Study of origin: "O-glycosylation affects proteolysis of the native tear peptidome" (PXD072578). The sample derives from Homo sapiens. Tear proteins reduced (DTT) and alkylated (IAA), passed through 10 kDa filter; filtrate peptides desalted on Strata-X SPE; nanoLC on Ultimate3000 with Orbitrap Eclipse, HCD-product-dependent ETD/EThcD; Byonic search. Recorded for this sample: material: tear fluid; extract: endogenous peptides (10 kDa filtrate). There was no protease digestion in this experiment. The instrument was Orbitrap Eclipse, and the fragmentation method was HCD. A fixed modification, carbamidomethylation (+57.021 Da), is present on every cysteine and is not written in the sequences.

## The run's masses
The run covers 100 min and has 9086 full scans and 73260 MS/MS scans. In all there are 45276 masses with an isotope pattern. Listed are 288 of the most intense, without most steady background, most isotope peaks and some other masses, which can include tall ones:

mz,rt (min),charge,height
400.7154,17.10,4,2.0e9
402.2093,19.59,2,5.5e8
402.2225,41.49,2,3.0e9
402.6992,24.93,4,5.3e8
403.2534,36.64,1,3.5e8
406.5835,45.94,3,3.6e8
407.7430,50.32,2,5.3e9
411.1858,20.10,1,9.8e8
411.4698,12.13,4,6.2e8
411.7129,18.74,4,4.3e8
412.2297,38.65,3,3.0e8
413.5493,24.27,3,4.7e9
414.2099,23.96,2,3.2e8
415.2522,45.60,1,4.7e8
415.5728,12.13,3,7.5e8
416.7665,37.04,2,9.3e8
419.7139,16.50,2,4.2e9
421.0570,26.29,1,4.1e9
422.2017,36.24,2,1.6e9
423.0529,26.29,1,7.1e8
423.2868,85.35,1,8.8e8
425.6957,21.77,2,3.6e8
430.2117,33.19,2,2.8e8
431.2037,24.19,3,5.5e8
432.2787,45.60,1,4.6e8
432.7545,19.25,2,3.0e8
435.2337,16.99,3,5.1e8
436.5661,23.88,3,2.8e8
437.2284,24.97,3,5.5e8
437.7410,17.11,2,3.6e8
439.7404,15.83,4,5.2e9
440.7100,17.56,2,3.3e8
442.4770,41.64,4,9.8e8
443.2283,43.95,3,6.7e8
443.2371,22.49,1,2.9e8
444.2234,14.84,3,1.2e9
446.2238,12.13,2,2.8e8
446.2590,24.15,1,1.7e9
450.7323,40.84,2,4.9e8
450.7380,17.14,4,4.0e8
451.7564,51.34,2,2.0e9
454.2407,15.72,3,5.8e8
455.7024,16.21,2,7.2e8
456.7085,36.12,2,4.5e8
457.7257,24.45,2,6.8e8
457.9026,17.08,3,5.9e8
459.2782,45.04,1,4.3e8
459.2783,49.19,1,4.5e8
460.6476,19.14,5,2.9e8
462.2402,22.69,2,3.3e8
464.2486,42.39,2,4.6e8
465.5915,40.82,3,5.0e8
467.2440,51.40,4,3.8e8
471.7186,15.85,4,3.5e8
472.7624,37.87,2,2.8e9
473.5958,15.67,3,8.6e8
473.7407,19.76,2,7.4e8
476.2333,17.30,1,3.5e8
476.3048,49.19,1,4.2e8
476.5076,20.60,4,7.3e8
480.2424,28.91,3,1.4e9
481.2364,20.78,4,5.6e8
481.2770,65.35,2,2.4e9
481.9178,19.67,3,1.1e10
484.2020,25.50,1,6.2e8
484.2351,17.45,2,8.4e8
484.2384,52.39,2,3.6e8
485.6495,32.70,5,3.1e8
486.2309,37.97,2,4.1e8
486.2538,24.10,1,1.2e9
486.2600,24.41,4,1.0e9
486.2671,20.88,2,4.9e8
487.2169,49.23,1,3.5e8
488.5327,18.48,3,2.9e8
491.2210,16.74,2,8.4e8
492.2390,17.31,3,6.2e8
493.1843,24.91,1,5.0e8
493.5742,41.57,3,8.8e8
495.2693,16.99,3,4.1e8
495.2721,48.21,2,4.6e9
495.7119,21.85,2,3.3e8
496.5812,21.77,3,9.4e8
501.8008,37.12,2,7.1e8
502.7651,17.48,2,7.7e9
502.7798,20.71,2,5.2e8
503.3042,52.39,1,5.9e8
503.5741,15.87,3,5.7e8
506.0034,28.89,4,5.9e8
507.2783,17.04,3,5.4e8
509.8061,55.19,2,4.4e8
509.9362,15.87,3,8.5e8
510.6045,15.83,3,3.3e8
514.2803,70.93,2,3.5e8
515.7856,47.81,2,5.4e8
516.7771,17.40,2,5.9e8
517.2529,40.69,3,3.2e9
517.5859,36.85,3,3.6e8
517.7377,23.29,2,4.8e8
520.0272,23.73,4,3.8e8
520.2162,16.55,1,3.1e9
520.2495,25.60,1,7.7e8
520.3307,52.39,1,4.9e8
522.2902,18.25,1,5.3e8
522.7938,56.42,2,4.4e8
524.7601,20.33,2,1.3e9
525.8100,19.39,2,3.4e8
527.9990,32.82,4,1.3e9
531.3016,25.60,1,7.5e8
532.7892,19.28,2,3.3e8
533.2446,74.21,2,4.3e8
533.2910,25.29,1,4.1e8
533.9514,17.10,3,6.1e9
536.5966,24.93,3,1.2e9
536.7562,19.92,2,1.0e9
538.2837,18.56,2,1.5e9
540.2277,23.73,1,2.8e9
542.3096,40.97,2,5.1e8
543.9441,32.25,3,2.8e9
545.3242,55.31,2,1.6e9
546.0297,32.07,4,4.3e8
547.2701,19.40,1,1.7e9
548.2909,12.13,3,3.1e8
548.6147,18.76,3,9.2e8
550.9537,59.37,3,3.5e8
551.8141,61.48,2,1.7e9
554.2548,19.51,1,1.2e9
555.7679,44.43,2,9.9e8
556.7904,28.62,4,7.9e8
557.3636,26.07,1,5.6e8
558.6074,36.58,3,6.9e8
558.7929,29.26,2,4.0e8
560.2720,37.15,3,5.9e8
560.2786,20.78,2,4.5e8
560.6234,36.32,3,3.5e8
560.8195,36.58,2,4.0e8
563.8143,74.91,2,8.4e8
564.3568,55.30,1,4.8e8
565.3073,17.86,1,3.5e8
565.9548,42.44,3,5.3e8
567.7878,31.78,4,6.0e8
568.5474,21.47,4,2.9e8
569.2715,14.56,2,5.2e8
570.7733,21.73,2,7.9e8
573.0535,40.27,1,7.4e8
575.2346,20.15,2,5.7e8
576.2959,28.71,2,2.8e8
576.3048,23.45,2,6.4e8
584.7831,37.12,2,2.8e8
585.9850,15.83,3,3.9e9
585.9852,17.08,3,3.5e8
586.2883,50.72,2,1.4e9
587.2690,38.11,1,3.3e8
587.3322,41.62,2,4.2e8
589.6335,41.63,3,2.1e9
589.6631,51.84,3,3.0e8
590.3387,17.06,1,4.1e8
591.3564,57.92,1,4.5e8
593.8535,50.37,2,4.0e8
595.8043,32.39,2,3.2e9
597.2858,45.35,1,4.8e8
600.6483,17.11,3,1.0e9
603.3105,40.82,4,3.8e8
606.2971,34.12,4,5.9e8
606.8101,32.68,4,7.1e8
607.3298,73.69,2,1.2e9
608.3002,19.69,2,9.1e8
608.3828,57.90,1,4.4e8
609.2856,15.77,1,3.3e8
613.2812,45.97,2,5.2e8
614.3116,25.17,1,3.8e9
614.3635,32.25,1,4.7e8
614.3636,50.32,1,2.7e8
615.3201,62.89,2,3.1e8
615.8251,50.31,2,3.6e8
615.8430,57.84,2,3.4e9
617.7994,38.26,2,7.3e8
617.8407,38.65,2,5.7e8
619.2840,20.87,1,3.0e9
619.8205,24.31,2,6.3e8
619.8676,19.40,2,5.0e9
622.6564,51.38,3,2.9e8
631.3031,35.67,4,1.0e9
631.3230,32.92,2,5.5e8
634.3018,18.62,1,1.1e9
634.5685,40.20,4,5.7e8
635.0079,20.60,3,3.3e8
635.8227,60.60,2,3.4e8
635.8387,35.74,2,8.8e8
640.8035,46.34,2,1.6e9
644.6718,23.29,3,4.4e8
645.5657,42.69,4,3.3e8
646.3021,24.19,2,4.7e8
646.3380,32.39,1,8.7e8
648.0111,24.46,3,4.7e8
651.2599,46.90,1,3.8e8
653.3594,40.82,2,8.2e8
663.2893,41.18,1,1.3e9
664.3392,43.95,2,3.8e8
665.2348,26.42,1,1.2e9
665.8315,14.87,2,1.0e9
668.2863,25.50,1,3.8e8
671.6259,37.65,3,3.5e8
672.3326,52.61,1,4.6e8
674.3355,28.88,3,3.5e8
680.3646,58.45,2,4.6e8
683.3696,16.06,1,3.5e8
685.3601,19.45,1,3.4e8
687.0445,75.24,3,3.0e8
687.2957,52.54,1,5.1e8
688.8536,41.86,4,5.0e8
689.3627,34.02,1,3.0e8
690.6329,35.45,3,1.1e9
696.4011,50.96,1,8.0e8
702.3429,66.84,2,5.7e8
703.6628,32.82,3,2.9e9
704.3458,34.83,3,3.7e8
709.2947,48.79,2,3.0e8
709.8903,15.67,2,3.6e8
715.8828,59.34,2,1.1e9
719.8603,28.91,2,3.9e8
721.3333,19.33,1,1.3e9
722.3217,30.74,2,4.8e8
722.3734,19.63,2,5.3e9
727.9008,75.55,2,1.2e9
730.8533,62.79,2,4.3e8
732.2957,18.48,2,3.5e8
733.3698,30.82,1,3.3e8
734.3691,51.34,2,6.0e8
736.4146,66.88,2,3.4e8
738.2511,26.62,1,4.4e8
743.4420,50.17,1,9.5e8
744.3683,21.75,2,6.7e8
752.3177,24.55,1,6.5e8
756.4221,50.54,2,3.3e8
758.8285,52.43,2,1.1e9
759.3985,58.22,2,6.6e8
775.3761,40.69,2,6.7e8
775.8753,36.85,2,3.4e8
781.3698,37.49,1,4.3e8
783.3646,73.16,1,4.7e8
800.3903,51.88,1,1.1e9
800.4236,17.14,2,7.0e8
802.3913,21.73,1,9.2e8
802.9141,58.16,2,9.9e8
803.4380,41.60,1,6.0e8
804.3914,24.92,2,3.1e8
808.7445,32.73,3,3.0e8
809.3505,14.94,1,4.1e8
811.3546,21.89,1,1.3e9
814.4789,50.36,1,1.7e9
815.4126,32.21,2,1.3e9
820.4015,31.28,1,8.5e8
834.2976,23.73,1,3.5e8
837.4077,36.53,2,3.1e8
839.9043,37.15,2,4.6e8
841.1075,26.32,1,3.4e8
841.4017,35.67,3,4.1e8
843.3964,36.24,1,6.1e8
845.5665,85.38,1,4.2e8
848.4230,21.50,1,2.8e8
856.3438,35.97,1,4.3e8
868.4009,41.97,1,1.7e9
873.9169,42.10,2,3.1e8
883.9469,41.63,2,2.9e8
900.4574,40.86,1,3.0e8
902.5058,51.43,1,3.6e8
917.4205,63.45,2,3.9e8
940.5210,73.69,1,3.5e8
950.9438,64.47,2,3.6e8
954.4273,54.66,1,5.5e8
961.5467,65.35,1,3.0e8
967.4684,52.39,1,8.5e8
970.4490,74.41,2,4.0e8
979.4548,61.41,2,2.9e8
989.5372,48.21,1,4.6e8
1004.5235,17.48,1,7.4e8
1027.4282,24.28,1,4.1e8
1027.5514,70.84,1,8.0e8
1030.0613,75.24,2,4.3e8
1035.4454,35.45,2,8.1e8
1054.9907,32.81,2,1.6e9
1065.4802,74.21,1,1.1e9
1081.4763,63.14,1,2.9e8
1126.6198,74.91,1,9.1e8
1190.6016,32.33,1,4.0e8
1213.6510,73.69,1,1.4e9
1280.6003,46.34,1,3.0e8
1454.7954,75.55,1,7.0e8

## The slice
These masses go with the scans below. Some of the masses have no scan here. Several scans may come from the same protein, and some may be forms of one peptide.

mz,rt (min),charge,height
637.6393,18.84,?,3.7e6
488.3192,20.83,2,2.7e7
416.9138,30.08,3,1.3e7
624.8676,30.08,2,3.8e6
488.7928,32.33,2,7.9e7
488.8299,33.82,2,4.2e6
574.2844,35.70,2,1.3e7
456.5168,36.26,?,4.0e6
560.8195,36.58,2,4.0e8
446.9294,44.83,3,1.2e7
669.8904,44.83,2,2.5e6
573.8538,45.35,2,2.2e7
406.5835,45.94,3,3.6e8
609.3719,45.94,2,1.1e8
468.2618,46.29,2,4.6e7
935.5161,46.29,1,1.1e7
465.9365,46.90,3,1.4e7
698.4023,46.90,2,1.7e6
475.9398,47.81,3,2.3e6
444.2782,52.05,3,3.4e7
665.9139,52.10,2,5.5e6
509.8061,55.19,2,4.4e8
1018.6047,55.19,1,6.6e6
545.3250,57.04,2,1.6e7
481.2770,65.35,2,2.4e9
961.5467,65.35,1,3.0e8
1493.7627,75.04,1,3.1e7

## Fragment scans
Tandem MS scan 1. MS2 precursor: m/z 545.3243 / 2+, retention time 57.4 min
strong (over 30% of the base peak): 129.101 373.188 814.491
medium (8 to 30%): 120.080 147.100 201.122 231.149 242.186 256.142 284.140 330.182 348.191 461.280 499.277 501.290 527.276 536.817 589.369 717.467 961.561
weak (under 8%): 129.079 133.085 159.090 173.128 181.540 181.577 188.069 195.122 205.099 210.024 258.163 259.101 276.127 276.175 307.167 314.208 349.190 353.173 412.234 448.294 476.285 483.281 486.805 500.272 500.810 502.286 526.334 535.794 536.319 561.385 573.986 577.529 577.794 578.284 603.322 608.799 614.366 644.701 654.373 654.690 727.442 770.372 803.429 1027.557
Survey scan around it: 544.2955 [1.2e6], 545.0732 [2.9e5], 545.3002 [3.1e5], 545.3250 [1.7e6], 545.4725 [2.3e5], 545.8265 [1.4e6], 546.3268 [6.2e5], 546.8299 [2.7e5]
Ion assignments: 120.080 (imm F); 159.090 (imm W); 258.163 (b2-H2O); 276.175 (b2); 314.208 (int(SLL)); 330.182 (int(FSL-H2O)); 348.191 (int(FSL)); 373.188 (y3); 412.234 (int(KPW)); 448.294 (a4); 461.280 (int(FSLL)); 476.285 (b4); 500.810 (b8(2+)); 501.290 (y4); 536.319 (parent-H2O(2+)); 536.817 (parent-NH3(2+)); 589.369 (b5); 614.366 (y5); 717.467 (b6); 727.442 (y6); 814.491 (y7); 961.561 (y8)
Putative peptide: KFSLLKPWA [0.99]

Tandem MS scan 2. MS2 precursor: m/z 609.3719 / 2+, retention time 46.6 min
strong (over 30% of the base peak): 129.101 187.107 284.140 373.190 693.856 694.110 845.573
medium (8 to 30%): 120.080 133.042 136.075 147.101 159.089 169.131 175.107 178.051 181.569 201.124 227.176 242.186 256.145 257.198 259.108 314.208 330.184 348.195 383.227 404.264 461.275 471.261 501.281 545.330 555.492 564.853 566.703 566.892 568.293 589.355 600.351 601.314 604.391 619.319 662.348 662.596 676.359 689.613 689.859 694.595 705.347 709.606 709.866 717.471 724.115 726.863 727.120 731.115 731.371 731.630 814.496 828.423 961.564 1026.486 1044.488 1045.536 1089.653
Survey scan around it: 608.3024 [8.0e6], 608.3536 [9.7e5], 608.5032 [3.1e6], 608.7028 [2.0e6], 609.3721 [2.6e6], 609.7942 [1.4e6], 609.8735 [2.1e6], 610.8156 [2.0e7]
Compared with scan 1, this peptide measures about 128.10 Da heavier. Recurring here: scan 1's y3, y4, y7 and y8. Shifted by that mass, divided by the ion's charge: that scan's b2 to 404.264 (b3 here), b4 to 604.391 (b5 here), b5 to 717.471 (b6 here), b6 to 845.573 (b7 here), b8(2+) to 564.853 (b9(2+) here).
Ion assignments: 120.080 (imm F); 159.089 (imm W); 257.198 (b2); 314.208 (int(SLL)); 330.184 (int(FSL-H2O)); 348.195 (int(FSL)); 373.190 (y3); 404.264 (b3); 501.281 (y4); 545.330 (y9(2+)); 564.853 (b9(2+)); 604.391 (b5); 717.471 (b6); 814.496 (y7); 845.573 (b7); 961.564 (y8); 1089.653 (y9)
Putative peptide: KKFSLLKPWA [0.99]

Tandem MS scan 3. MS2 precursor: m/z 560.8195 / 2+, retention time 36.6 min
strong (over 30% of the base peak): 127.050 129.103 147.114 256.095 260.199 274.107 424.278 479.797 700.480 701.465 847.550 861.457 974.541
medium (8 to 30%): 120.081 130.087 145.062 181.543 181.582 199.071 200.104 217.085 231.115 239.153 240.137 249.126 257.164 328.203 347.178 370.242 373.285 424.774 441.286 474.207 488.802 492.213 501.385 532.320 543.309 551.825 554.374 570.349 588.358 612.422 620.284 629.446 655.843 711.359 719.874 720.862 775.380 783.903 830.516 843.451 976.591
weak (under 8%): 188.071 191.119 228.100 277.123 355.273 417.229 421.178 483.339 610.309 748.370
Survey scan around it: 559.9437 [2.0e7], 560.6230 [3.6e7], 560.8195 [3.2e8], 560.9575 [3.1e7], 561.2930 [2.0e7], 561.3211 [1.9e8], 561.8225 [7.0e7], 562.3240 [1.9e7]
Ion assignments: 120.081 (imm F); 127.050 (b2-H2O); 129.103 (y1-H2O); 130.087 (y1-NH3); 145.062 (b2); 147.114 (y1); 200.104 (int(AQ)); 217.085 (int(SE)); 249.126 (int(EF-CO)); 256.095 (b3-H2O); 257.164 (int(QK)); 260.199 (y2); 274.107 (b3); 277.123 (int(EF)); 328.203 (int(AQK)); 347.178 (int(FAQ)); 355.273 (y3-H2O); 373.285 (y3); 421.178 (b4); 424.278 (y7(2+)); 441.286 (int(AQKL)); 474.207 (b5-H2O); 479.797 (y8-H2O(2+)); 488.802 (y8(2+)); 492.213 (b5); 501.385 (y4); 532.320 (y9(2+)); 551.825 (parent-H2O(2+)); 612.422 (y5-NH3); 620.284 (b6); 629.446 (y5); 700.480 (y6); 748.370 (b7); 830.516 (y7-NH3); 843.451 (b8-H2O); 847.550 (y7); 861.457 (b8); 974.541 (b9); 976.591 (y8)
Putative peptide: GSEFAQKLLK [0.99]

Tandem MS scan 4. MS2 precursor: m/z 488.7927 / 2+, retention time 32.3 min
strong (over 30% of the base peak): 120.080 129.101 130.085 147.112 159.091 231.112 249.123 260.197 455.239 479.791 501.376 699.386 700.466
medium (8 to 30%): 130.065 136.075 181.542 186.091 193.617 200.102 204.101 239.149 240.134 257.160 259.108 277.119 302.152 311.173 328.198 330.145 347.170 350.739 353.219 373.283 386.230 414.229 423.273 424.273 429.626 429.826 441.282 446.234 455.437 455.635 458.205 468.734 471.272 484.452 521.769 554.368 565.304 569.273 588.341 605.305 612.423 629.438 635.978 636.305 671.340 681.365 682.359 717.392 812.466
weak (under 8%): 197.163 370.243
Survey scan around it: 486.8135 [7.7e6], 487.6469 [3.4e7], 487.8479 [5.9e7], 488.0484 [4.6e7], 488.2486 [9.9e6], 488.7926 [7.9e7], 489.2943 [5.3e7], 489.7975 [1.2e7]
Compared with scan 3, this peptide measures about 144.05 Da lighter. Recurring here: scan 3's y1, y2, y3, y4, y5, y6 and y7(2+). Shifted by that mass: that scan's b4 to 277.119 (b2 here), b8 to 717.392 (b6 here).
Ion assignments: 120.080 (imm F); 129.101 (y1-H2O); 130.085 (y1-NH3); 147.112 (y1); 200.102 (int(AQ)); 249.123 (a2); 257.160 (int(QK)); 259.108 (b2-H2O); 260.197 (y2); 277.119 (b2); 328.198 (int(AQK)); 330.145 (b3-H2O); 347.170 (int(FAQ)); 350.739 (y6(2+)); 370.243 (int(QKL)); 373.283 (y3); 424.273 (y7(2+)); 441.282 (int(AQKL)); 458.205 (b4-H2O); 479.791 (parent-H2O(2+)); 501.376 (y4); 629.438 (y5); 699.386 (b6-H2O); 700.466 (y6); 717.392 (b6); 812.466 (b7-H2O)
Putative peptide: EFAQKLLK [0.99]

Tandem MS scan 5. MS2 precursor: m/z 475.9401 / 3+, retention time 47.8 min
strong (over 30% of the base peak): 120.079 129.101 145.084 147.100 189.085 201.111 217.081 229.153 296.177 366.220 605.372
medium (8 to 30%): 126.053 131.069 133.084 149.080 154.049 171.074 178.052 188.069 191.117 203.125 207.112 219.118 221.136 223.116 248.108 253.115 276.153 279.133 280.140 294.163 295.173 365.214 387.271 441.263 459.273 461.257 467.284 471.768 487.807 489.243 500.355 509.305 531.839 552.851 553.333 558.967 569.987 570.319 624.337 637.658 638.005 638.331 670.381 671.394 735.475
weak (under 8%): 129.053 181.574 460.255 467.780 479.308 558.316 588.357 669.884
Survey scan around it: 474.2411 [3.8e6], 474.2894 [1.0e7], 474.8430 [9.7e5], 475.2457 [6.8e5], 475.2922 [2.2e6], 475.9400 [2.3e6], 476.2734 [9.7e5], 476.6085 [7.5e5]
Ion assignments: 120.079 (imm F); 189.085 (a2); 217.081 (b2); 253.115 (y2); 487.807 (y8-NH3(2+)); 509.305 (y4); 531.839 (y9(2+)); 605.372 (y10(2+)); 669.884 (y11(2+)); 670.381 (y11(2+)+i); 735.475 (y6)
Putative peptide: SEFAQKLLKKFS [0.99]

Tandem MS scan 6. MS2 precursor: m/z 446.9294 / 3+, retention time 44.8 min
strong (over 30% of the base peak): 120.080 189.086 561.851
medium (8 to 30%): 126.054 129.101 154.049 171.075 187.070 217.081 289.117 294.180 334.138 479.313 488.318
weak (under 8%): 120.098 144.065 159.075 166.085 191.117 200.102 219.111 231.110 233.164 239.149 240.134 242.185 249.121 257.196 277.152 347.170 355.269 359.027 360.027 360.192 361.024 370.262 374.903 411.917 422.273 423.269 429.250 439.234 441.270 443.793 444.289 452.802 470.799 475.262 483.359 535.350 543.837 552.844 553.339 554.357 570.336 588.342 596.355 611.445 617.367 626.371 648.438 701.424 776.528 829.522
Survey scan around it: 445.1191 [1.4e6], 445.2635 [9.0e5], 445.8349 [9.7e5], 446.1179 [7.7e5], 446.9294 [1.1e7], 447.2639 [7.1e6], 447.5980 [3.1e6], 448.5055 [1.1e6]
Compared with scan 5, this peptide measures about 87.03 Da lighter. The peaks in common include scan 5's b2. Moved by the same mass, divided by the ion's charge: that scan's y2 to 166.085 (y1 here), y4 to 422.273 (y3 here), y6 to 648.438 (y5 here), y9(2+) to 488.318 (y8(2+) here), y10(2+) to 561.851 (y9(2+) here).
Ion assignments: 120.080 (imm F); 166.085 (y1); 189.086 (a2); 191.117 (int(FA-CO)); 200.102 (int(AQ)); 217.081 (b2); 219.111 (int(FA)); 242.185 (int(KL)); 257.196 (int(KK)); 277.152 (y2-NH3); 294.180 (y2); 347.170 (int(FAQ)); 355.269 (int(KLL)); 374.903 (y9(3+)); 422.273 (y3); 444.289 (y7-NH3(2+)); 452.802 (y7(2+)); 475.262 (int(FAQK)); 483.359 (int(KLLK)); 488.318 (y8(2+)); 535.350 (y4); 553.339 (y9-NH3(2+)); 561.851 (y9(2+)); 617.367 (y10-H2O(2+)); 626.371 (y10(2+)); 648.438 (y5); 776.528 (y6)
Putative peptide: SEFAQKLLKKF [0.99]

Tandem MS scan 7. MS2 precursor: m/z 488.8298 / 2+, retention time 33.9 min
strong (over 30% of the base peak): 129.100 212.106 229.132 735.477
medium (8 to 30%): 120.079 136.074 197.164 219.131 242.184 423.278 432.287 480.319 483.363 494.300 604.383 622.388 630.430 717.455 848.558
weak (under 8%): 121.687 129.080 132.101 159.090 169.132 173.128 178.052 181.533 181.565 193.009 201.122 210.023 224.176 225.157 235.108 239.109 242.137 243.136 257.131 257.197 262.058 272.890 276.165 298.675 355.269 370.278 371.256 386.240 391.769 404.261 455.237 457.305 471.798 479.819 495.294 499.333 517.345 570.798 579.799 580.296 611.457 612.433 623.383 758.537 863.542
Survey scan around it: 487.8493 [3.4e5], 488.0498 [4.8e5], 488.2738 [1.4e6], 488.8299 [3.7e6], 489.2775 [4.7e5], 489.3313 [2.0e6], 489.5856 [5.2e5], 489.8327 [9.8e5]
Ion assignments: 120.079 (imm F); 132.101 (y1); 201.122 (y2-H2O); 219.131 (y2); 224.176 (b2-H2O); 225.157 (b2-NH3); 242.184 (b2); 355.269 (b3); 370.278 (int(LKK)); 371.256 (b6-NH3(2+)); 404.261 (int(KKF)); 423.278 (b7(2+)); 479.819 (parent-H2O(2+)); 480.319 (parent-NH3(2+)); 483.363 (b4); 494.300 (y4); 517.345 (int(LKKF)); 604.383 (y5-H2O); 611.457 (b5); 622.388 (y5); 717.455 (y6-H2O); 735.477 (y6); 758.537 (b6); 848.558 (y7)
Putative peptide: KLLKKFSL [0.99]

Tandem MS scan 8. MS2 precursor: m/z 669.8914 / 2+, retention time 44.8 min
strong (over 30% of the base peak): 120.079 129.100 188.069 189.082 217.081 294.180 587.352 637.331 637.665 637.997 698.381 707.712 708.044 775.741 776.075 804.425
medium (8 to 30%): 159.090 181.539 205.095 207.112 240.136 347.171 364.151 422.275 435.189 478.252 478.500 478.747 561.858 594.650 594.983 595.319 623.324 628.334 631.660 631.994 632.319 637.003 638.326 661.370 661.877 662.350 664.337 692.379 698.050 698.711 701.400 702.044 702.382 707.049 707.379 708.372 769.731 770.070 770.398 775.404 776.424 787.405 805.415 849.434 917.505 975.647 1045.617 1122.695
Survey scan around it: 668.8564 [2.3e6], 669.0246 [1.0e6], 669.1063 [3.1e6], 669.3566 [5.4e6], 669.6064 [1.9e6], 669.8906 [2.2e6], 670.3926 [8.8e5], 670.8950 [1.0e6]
Same neutral mass as scan 6, at another charge and at about the same time. Shared peaks include that scan's b2, y2, y3 and y9(2+).
Ion assignments: 120.079 (imm F); 217.081 (b2); 294.180 (y2); 347.171 (int(FAQ)); 364.151 (b3); 422.275 (y3); 435.189 (b4); 561.858 (y9(2+)); 587.352 (b10(2+)); 661.370 (parent-NH3(2+)); 661.877 (parent-NH3(2+)+i); 776.424 (a7); 787.405 (b7-NH3); 804.425 (b7); 917.505 (b8); 975.647 (y8); 1045.617 (b9); 1122.695 (y9)
Putative peptide: SEFAQKLLKKF [0.99]

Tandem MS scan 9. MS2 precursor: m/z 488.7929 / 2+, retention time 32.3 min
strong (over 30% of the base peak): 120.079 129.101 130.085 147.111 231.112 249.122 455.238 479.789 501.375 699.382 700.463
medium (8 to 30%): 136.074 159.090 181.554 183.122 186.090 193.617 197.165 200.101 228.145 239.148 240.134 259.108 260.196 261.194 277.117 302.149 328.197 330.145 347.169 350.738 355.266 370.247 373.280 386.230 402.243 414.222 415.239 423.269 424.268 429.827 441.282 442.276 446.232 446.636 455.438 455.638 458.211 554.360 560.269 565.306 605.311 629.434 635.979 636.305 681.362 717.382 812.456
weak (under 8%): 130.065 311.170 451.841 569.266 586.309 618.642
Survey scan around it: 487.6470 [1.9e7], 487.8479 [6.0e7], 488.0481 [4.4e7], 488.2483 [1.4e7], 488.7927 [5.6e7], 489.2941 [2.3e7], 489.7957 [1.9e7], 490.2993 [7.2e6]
Same precursor as scan 4 and at about the same time. Recurring here: that scan's y1, y2, y3, y4, y5, y6, y6(2+) and y7(2+).
Ion assignments: 120.079 (imm F); 129.101 (y1-H2O); 130.085 (y1-NH3); 147.111 (y1); 200.101 (int(AQ)); 249.122 (a2); 259.108 (b2-H2O); 260.196 (y2); 277.117 (b2); 328.197 (int(AQK)); 330.145 (b3-H2O); 347.169 (int(FAQ)); 350.738 (y6(2+)); 355.266 (y3-H2O); 373.280 (y3); 424.268 (y7(2+)); 441.282 (int(AQKL)); 458.211 (b4-H2O); 479.789 (parent-H2O(2+)); 501.375 (y4); 629.434 (y5); 699.382 (b6-H2O); 700.463 (y6); 717.382 (b6); 812.456 (b7-H2O)
Putative peptide: EFAQKLLK [0.99]

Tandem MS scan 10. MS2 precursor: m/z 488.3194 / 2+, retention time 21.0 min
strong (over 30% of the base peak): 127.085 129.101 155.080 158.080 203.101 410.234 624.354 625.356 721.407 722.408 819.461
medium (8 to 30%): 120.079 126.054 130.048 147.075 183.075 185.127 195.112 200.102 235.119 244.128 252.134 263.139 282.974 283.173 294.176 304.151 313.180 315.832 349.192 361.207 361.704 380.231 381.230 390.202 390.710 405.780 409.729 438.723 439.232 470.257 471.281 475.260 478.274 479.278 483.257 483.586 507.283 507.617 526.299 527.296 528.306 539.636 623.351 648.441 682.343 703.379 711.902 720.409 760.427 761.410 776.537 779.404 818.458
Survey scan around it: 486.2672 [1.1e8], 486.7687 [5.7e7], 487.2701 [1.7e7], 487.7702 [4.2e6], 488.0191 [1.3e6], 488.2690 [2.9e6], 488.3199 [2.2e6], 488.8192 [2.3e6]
Ion assignments: 120.079 (imm F); 183.075 (b2-NH3); 200.102 (b2); 405.780 (b7(2+)); 648.441 (y5); 776.537 (y6)
Putative peptide: AQKLLKKF [0.90]

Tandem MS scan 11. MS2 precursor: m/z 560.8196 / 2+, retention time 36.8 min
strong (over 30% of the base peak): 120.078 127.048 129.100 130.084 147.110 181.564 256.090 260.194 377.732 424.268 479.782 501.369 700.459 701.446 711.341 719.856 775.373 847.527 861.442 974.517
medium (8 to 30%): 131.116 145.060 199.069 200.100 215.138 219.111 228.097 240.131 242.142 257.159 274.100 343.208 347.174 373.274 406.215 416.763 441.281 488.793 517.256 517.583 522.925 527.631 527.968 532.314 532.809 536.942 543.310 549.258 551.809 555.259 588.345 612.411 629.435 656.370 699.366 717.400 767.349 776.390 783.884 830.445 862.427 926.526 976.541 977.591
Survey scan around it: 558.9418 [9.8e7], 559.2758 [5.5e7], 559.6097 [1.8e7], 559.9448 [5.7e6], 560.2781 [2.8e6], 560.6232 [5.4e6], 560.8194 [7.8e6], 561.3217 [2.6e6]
The same precursor as scan 3 and at about the same time. Recurring here: scan 3's b3, b8, y1, y2, y5, y7(2+), y8(2+) and y9(2+).
Ion assignments: 120.078 (imm F); 127.048 (b2-H2O); 129.100 (y1-H2O); 130.084 (y1-NH3); 145.060 (b2); 147.110 (y1); 200.100 (int(AQ)); 219.111 (int(FA)); 256.090 (b3-H2O); 257.159 (int(QK)); 260.194 (y2); 274.100 (b3); 373.274 (y3); 424.268 (y7(2+)); 479.782 (y8-H2O(2+)); 488.793 (y8(2+)); 501.369 (y4); 532.314 (y9(2+)); 551.809 (parent-H2O(2+)); 612.411 (y5-NH3); 629.435 (y5); 700.459 (y6); 847.527 (y7); 861.442 (b8); 974.517 (b9)
Putative peptide: GSEFAQKLLK [0.99]

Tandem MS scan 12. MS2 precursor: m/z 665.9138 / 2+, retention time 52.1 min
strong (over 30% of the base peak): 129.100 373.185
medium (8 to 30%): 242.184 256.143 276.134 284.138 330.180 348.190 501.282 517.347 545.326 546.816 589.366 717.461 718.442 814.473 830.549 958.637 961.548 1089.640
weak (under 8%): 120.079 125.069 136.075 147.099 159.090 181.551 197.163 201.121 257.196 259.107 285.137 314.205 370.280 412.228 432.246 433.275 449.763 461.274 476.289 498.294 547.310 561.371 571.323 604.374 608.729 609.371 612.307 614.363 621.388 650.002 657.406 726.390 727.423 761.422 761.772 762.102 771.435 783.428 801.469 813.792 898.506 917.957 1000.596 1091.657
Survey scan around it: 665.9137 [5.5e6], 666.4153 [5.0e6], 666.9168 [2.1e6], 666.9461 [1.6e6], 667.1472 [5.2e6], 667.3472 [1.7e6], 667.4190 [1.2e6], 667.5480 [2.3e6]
Relative to scan 2, the neutral mass is about 113.08 Da heavier. Recurring here: scan 2's y3, y4, y8, y9 and y9(2+). Moved by the same mass: scan 2's b2 to 370.280 (b3 here), b3 to 517.347 (b4 here), b5 to 717.461 (b6 here), b6 to 830.549 (b7 here), b7 to 958.637 (b8 here).
Ion assignments: 120.079 (imm F); 159.090 (imm W); 201.121 (int(SL)); 242.184 (b2); 256.143 (int(PW-CO)); 257.196 (int(KK)); 276.134 (y2); 284.138 (int(PW)); 314.205 (int(SLL)); 330.180 (int(FSL-H2O)); 348.190 (int(FSL)); 370.280 (b3); 373.185 (y3); 461.274 (int(FSLL)); 501.282 (y4); 517.347 (b4); 545.326 (y9(2+)); 604.374 (b5); 609.371 (y10(2+)); 614.363 (y5); 621.388 (b10(2+)); 657.406 (parent-NH3(2+)); 717.461 (b6); 814.473 (y7); 830.549 (b7); 958.637 (b8); 961.548 (y8); 1089.640 (y9)
Putative peptide: LKKFSLLKPWA [0.99]

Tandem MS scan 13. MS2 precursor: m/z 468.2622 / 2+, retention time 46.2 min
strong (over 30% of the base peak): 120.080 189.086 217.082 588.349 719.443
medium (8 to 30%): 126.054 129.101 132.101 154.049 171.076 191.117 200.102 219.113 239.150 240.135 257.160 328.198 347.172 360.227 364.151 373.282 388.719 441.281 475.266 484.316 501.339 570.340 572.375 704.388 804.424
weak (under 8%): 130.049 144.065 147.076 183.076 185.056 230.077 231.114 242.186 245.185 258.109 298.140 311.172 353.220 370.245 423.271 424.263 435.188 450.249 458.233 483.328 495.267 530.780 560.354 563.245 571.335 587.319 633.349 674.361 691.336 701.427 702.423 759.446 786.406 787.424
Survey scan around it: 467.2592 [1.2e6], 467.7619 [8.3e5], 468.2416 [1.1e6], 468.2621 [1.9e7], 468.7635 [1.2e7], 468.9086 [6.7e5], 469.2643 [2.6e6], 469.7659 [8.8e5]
Against scan 6, the neutral mass is about 403.26 Da lighter. Shared peaks include that scan's b2. Shifted by that mass, divided by the ion's charge: scan 6's y5 to 245.185 (y2 here), y6 to 373.282 (y3 here), y9(2+) to 360.227 (y6(2+) here).
Ion assignments: 120.080 (imm F); 132.101 (y1); 189.086 (a2); 191.117 (int(FA-CO)); 200.102 (int(AQ)); 217.082 (b2); 219.113 (int(FA)); 242.186 (int(KL)); 245.185 (y2); 257.160 (int(QK)); 328.198 (int(AQK)); 347.172 (int(FAQ)); 360.227 (y6(2+)); 364.151 (b3); 370.245 (int(QKL)); 373.282 (y3); 435.188 (b4); 441.281 (int(AQKL)); 475.266 (int(FAQK)); 483.328 (y4-H2O); 484.316 (y4-NH3); 501.339 (y4); 563.245 (b5); 572.375 (y5); 691.336 (b6); 702.423 (y6-NH3); 719.443 (y6); 786.406 (b7-H2O); 804.424 (b7)
Putative peptide: SEFAQKLL [0.99]

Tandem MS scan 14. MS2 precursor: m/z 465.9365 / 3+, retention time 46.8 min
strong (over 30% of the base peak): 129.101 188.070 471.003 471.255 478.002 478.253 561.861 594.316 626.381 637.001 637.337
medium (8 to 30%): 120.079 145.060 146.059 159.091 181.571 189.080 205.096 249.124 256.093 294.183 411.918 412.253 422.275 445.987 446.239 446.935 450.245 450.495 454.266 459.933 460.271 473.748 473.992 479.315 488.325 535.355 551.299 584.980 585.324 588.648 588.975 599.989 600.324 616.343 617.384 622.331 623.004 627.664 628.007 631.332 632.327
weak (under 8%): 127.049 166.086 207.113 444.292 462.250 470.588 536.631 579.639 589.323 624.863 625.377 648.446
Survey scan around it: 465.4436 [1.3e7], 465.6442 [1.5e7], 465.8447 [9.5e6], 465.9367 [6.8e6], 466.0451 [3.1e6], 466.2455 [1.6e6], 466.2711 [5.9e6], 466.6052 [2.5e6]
Compared with scan 8, the neutral mass is about 57.02 Da heavier. Recurring here: that scan's y2, y3 and y9(2+).
Ion assignments: 120.079 (imm F); 127.049 (b2-H2O); 145.060 (b2); 166.086 (y1); 256.093 (b3-H2O); 294.183 (y2); 422.275 (y3); 444.292 (y7-NH3(2+)); 446.935 (y11(3+)); 459.933 (parent-H2O(3+)); 460.271 (parent-NH3(3+)); 488.325 (y8(2+)); 535.355 (y4); 561.861 (y9(2+)); 626.381 (y10(2+)); 648.446 (y5)
Putative peptide: GSEFAQKLLKKF [0.99]

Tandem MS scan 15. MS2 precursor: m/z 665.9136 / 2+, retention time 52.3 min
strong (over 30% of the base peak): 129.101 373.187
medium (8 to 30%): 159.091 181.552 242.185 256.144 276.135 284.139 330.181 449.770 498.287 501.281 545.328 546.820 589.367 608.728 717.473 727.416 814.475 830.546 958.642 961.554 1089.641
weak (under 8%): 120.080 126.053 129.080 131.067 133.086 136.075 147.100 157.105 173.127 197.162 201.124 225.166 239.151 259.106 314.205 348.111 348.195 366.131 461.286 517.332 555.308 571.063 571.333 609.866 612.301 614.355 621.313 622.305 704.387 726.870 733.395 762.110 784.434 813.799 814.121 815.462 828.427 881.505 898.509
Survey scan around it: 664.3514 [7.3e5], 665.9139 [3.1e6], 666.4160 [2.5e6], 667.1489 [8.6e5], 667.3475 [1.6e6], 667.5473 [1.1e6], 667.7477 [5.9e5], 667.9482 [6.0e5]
Same precursor as scan 12 and at about the same time. The peaks in common include that scan's y2, y3, y4, y5, y7, y8, y9 and y9(2+).
Ion assignments: 120.080 (imm F); 159.091 (imm W); 242.185 (b2); 276.135 (y2); 314.205 (int(SLL)); 373.187 (y3); 501.281 (y4); 545.328 (y9(2+)); 614.355 (y5); 717.473 (b6); 814.475 (y7); 830.546 (b7); 958.642 (b8); 961.554 (y8); 1089.641 (y9)
Putative peptide: LKKFSLLKPWA [0.99]

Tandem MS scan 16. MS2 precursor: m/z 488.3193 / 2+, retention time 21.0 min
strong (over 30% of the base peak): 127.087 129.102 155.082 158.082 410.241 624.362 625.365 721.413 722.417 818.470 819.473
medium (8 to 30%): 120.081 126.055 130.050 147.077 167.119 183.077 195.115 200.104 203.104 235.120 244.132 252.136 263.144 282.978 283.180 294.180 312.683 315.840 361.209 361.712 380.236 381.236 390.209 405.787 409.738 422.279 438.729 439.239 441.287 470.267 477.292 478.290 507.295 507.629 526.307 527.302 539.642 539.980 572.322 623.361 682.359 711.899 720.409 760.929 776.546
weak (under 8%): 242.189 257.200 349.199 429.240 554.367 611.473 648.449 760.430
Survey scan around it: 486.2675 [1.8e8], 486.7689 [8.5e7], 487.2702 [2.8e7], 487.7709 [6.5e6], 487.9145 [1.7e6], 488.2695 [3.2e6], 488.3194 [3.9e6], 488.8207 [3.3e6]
The same precursor as scan 10 and at about the same time. Shared peaks include scan 10's b2, b7(2+), y5 and y6.
Ion assignments: 120.081 (imm F); 183.077 (b2-NH3); 200.104 (b2); 294.180 (y2); 405.787 (b7(2+)); 422.279 (y3); 441.287 (b4); 554.367 (b5); 648.449 (y5); 776.546 (y6)
Putative peptide: AQKLLKKF [0.90]

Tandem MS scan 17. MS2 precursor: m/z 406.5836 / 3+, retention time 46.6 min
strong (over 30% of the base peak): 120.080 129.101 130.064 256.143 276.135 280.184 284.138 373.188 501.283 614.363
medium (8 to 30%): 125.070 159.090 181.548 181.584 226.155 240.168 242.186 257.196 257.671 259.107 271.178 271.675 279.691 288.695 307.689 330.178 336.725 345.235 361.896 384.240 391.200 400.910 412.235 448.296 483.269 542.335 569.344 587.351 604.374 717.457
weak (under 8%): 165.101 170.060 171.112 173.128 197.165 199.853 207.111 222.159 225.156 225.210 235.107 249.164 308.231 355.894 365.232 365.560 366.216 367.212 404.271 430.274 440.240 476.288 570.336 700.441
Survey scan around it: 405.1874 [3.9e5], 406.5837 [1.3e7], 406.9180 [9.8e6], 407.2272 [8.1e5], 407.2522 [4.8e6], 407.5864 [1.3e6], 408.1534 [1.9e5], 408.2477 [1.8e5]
Same neutral mass as scan 2, at another charge and at about the same time. Recurring here: that scan's b2, b3, b6, y3 and y4.
Ion assignments: 120.080 (imm F); 129.101 (b2(2+)); 159.090 (imm W); 240.168 (b2-NH3); 257.196 (b2); 276.135 (y2); 307.689 (y5(2+)); 373.188 (y3); 400.910 (parent-NH3(3+)); 404.271 (b3); 412.235 (int(KPW)); 476.288 (int(KFSL)); 483.269 (y4-H2O); 501.283 (y4); 587.351 (b5-NH3); 604.374 (b5); 614.363 (y5); 700.441 (b6-NH3); 717.457 (b6)
Putative peptide: KKFSLLKPWA [0.99]

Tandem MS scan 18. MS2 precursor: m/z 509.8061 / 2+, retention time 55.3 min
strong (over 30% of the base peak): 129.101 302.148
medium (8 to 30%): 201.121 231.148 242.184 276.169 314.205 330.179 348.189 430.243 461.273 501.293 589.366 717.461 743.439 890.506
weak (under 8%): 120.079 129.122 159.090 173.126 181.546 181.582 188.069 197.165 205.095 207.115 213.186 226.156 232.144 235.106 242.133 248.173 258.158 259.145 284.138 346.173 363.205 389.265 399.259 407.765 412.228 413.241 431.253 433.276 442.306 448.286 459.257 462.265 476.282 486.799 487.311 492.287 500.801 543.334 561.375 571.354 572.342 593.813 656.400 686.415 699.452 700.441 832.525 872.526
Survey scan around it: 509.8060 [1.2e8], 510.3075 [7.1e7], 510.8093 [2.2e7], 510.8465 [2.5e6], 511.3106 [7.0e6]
Against scan 1, the neutral mass is about 71.04 Da lighter. Recurring here: that scan's b2, b4, b5 and b6. Moved by the same mass: scan 1's y3 to 302.148 (y2 here), y4 to 430.243 (y3 here), y6 to 656.400 (y5 here), y7 to 743.439 (y6 here), y8 to 890.506 (y7 here).
Ion assignments: 120.079 (imm F); 159.090 (imm W); 173.126 (int(SL-CO)); 201.121 (int(SL)); 205.095 (y1); 235.106 (int(FS)); 242.184 (int(LK)); 248.173 (a2); 258.158 (b2-H2O); 259.145 (b2-NH3); 276.169 (b2); 284.138 (y2-H2O); 302.148 (y2); 314.205 (int(SLL)); 330.179 (int(FSL-H2O)); 346.173 (b3-NH3); 348.189 (int(FSL)); 363.205 (b3); 407.765 (b7(2+)); 412.228 (y3-H2O); 430.243 (y3); 448.286 (a4); 459.257 (b4-NH3); 461.273 (int(FSLL)); 476.282 (b4); 500.801 (parent-H2O(2+)); 501.293 (parent-NH3(2+)); 561.375 (a5); 571.354 (b5-H2O); 572.342 (b5-NH3); 589.366 (b5); 656.400 (y5); 699.452 (b6-H2O); 700.441 (b6-NH3); 717.461 (b6); 743.439 (y6); 890.506 (y7)
Putative peptide: KFSLLKPW [0.99]

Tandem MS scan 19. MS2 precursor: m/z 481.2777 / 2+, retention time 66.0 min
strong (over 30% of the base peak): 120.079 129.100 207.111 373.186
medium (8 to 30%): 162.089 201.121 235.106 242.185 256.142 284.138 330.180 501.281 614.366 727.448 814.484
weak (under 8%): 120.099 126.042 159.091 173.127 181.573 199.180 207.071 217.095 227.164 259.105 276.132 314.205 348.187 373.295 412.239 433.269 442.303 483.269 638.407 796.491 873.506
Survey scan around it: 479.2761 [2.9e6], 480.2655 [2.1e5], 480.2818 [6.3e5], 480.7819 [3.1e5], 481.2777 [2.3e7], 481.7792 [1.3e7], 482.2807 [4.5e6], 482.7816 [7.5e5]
Against scan 1, the neutral mass is about 128.09 Da lighter. Shared peaks include scan 1's y3, y4, y5, y6 and y7. Moved by the same mass: that scan's b4 to 348.187 (b3 here).
Ion assignments: 120.079 (imm F); 159.091 (imm W); 173.127 (int(SL-CO)); 201.121 (int(SL)); 207.111 (a2); 217.095 (b2-H2O); 235.106 (b2); 242.185 (int(LK)); 256.142 (int(PW-CO)); 276.132 (y2); 284.138 (int(PW)); 314.205 (int(SLL)); 330.180 (b3-H2O); 348.187 (b3); 373.186 (y3); 442.303 (int(SLLK)); 483.269 (y4-H2O); 501.281 (y4); 614.366 (y5); 727.448 (y6); 814.484 (y7)
Putative peptide: FSLLKPWA [0.99]

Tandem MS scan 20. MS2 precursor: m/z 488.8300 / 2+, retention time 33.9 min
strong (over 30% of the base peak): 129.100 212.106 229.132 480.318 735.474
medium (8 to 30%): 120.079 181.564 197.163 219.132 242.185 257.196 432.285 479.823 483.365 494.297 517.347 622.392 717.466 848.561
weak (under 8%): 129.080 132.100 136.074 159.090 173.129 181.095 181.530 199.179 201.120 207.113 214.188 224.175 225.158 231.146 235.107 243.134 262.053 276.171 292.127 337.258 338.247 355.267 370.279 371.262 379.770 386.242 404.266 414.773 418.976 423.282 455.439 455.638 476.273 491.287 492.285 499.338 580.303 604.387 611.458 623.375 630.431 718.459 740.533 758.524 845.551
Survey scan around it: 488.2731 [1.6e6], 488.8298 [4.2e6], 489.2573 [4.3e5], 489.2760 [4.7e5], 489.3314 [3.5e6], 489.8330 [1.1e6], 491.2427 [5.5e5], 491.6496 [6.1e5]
Same precursor as scan 7 and at about the same time. Recurring here: scan 7's b6, b7(2+), y1, y2, y4, y5, y6 and y7.
Ion assignments: 120.079 (imm F); 132.100 (y1); 201.120 (y2-H2O); 207.113 (int(FS-CO)); 214.188 (a2); 219.132 (y2); 224.175 (b2-H2O); 225.158 (b2-NH3); 235.107 (int(FS)); 242.185 (b2); 257.196 (int(KK)); 276.171 (int(KF)); 337.258 (b3-H2O); 338.247 (b3-NH3); 355.267 (b3); 370.279 (int(LKK)); 371.262 (b6-NH3(2+)); 379.770 (b6(2+)); 404.266 (int(KKF)); 414.773 (b7-NH3(2+)); 423.282 (b7(2+)); 479.823 (parent-H2O(2+)); 480.318 (parent-NH3(2+)); 483.365 (b4); 494.297 (y4); 517.347 (int(LKKF)); 604.387 (y5-H2O); 611.458 (b5); 622.392 (y5); 717.466 (y6-H2O); 718.459 (y6-NH3); 735.474 (y6); 758.524 (b6); 845.551 (b7); 848.561 (y7)
Putative peptide: KLLKKFSL [0.99]

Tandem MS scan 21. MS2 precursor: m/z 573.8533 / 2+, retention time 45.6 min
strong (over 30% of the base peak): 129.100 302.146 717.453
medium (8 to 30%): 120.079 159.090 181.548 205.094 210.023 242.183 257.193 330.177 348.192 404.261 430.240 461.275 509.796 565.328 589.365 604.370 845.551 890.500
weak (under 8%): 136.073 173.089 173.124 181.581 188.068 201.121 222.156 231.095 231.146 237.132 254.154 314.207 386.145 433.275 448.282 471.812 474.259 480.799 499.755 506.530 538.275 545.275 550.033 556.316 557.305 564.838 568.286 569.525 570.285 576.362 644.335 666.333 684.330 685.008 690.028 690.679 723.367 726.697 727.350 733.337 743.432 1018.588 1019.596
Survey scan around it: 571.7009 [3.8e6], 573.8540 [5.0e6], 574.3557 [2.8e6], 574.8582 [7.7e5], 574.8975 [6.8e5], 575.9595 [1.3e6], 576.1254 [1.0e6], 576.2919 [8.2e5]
Against scan 17, the neutral mass is about 71.04 Da lighter. Recurring here: scan 17's b2, b3, b5 and b6. Moved by the same mass: scan 17's y2 to 205.094 (y1 here), y3 to 302.146 (y2 here), y4 to 430.240 (y3 here).
Ion assignments: 120.079 (imm F); 159.090 (imm W); 205.094 (y1); 257.193 (b2); 302.146 (y2); 404.261 (b3); 430.240 (y3); 471.812 (b8(2+)); 474.259 (b4-NH3); 509.796 (y8(2+)); 564.838 (parent-H2O(2+)); 565.328 (parent-NH3(2+)); 604.370 (b5); 717.453 (b6); 743.432 (y6); 845.551 (b7); 890.500 (y7); 1018.588 (y8); 1019.596 (y8+i)
Putative peptide: KKFSLLKPW [0.99]

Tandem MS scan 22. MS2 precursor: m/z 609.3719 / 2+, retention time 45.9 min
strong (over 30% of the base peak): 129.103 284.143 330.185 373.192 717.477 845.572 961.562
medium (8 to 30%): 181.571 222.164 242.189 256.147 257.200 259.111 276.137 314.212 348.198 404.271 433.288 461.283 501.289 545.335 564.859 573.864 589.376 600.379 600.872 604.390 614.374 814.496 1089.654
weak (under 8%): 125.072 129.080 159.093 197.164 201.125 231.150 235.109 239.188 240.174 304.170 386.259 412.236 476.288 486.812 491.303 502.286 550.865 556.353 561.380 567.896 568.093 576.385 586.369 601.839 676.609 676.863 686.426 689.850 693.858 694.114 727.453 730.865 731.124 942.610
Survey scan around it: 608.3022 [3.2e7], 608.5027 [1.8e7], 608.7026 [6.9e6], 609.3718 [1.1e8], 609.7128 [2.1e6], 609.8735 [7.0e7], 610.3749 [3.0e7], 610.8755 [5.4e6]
The same precursor as scan 2. Shared peaks include that scan's b7, b9(2+), y3, y4, y7, y8, y9 and y9(2+).
Ion assignments: 159.093 (imm W); 201.125 (int(SL)); 235.109 (int(FS)); 239.188 (b2-H2O); 240.174 (b2-NH3); 242.189 (int(LK)); 256.147 (int(PW-CO)); 257.200 (b2); 276.137 (y2); 284.143 (int(PW)); 314.212 (int(SLL)); 330.185 (int(FSL-H2O)); 348.198 (int(FSL)); 373.192 (y3); 386.259 (b3-H2O); 404.271 (b3); 461.283 (int(FSLL)); 491.303 (b4); 501.289 (y4); 545.335 (y9(2+)); 556.353 (b9-NH3(2+)); 564.859 (b9(2+)); 600.379 (parent-H2O(2+)); 600.872 (parent-NH3(2+)); 604.390 (b5); 614.374 (y5); 717.477 (b6); 727.453 (y6); 814.496 (y7); 845.572 (b7); 961.562 (y8); 1089.654 (y9)
Putative peptide: KKFSLLKPWA [0.99]

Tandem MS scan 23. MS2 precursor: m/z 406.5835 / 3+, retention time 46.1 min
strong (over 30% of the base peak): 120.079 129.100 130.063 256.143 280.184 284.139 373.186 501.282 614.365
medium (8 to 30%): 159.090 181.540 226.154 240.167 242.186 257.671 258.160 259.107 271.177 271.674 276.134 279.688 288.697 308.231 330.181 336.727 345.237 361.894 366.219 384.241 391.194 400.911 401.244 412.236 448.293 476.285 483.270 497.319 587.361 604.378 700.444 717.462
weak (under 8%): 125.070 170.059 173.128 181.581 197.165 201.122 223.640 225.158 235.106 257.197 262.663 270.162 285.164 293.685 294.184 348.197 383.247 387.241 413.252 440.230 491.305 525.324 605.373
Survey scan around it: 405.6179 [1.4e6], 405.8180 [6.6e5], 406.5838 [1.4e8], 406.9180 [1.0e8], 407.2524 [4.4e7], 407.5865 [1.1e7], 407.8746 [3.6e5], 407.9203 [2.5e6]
Same precursor as scan 17 and at about the same time. The peaks in common include scan 17's b2, b2(2+), b5, b6, y2, y3, y4 and y5.
Ion assignments: 120.079 (imm F); 129.100 (b2(2+)); 159.090 (imm W); 240.167 (b2-NH3); 257.197 (b2); 276.134 (y2); 293.685 (b5-H2O(2+)); 294.184 (b5-NH3(2+)); 373.186 (y3); 387.241 (b3-NH3); 400.911 (parent-NH3(3+)); 401.244 (parent-NH3(3+)+i); 412.236 (int(KPW)); 476.285 (int(KFSL)); 483.270 (y4-H2O); 491.305 (b4); 501.282 (y4); 587.361 (b5-NH3); 604.378 (b5); 614.365 (y5); 700.444 (b6-NH3); 717.462 (b6)
Putative peptide: KKFSLLKPWA [0.99]

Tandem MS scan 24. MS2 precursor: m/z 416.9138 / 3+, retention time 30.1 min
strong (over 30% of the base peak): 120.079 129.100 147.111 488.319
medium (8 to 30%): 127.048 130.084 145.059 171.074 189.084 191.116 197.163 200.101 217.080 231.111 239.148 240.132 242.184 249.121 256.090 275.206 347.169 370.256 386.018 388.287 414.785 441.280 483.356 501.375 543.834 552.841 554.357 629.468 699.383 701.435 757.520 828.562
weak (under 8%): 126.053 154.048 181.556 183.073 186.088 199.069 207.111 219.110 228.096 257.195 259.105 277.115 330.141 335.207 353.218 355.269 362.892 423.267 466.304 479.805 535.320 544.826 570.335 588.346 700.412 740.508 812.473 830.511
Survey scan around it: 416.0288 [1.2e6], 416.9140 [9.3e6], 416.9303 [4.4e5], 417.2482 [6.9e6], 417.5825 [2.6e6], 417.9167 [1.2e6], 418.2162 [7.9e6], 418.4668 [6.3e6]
Against scan 11, the neutral mass is about 128.09 Da heavier. The peaks in common include scan 11's b2 and y1. Shifted by that mass: that scan's y2 to 388.287 (y3 here), y3 to 501.375 (y4 here), y4 to 629.468 (y5 here), y5 to 757.520 (y6 here), y6 to 828.562 (y7 here).
Ion assignments: 120.079 (imm F); 127.048 (b2-H2O); 129.100 (y1-H2O); 130.084 (y1-NH3); 145.059 (b2); 147.111 (y1); 189.084 (int(SE-CO)); 191.116 (int(FA-CO)); 199.069 (int(SE-H2O)); 200.101 (int(AQ)); 217.080 (int(SE)); 219.110 (int(FA)); 242.184 (int(KL)); 249.121 (int(EF-CO)); 256.090 (b3-H2O); 257.195 (y2-H2O); 259.105 (int(EF-H2O)); 275.206 (y2); 277.115 (int(EF)); 347.169 (int(FAQ)); 355.269 (int(KLL)); 388.287 (y3); 414.785 (y7(2+)); 441.280 (int(AQKL)); 479.805 (y8-NH3(2+)); 488.319 (y8(2+)); 501.375 (y4); 543.834 (y9-H2O(2+)); 552.841 (y9(2+)); 629.468 (y5); 740.508 (y6-NH3); 757.520 (y6); 828.562 (y7)
Putative peptide: GSEFAQKLLKK [0.99]

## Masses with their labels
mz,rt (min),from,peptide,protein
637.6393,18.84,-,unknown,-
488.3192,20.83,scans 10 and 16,AQKLLKKF,LACRT
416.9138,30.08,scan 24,GSEFAQKLLKK,LACRT
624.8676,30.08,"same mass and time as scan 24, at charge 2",GSEFAQKLLKK,LACRT
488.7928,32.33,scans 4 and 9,EFAQKLLK,LACRT
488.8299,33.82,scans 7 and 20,KLLKKFSL,LACRT
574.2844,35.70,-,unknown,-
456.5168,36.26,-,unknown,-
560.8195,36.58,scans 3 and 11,GSEFAQKLLK,LACRT
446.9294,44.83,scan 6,SEFAQKLLKKF,LACRT
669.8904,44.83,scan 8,SEFAQKLLKKF,LACRT
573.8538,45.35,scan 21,KKFSLLKPW,LACRT
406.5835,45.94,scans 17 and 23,KKFSLLKPWA,LACRT
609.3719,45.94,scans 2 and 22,KKFSLLKPWA,LACRT
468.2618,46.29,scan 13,SEFAQKLL,LACRT
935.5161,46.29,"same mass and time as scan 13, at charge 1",SEFAQKLL,LACRT
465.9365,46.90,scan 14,GSEFAQKLLKKF,LACRT
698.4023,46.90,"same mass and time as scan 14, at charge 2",GSEFAQKLLKKF,LACRT
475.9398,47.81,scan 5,SEFAQKLLKKFS,LACRT
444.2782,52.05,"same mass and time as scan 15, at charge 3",LKKFSLLKPWA,LACRT
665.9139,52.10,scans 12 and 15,LKKFSLLKPWA,LACRT
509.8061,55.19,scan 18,KFSLLKPW,LACRT
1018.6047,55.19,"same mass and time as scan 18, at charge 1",KFSLLKPW,LACRT
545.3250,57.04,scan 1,KFSLLKPWA,LACRT
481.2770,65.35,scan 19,FSLLKPWA,LACRT
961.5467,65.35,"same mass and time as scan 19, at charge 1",FSLLKPWA,LACRT
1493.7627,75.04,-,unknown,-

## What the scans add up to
- Scans 1, 2, 3, 4, 5, 6, 7, 8, 9, 10, 11, 12, 13, 14, 15, 16, 17, 18, 19, 20, 21, 22, 23 and 24: 15 peptides of Extracellular glycoprotein lacritin (LACRT, Q9GZZ8). These scans cover residues 120-138 of its 138 residues.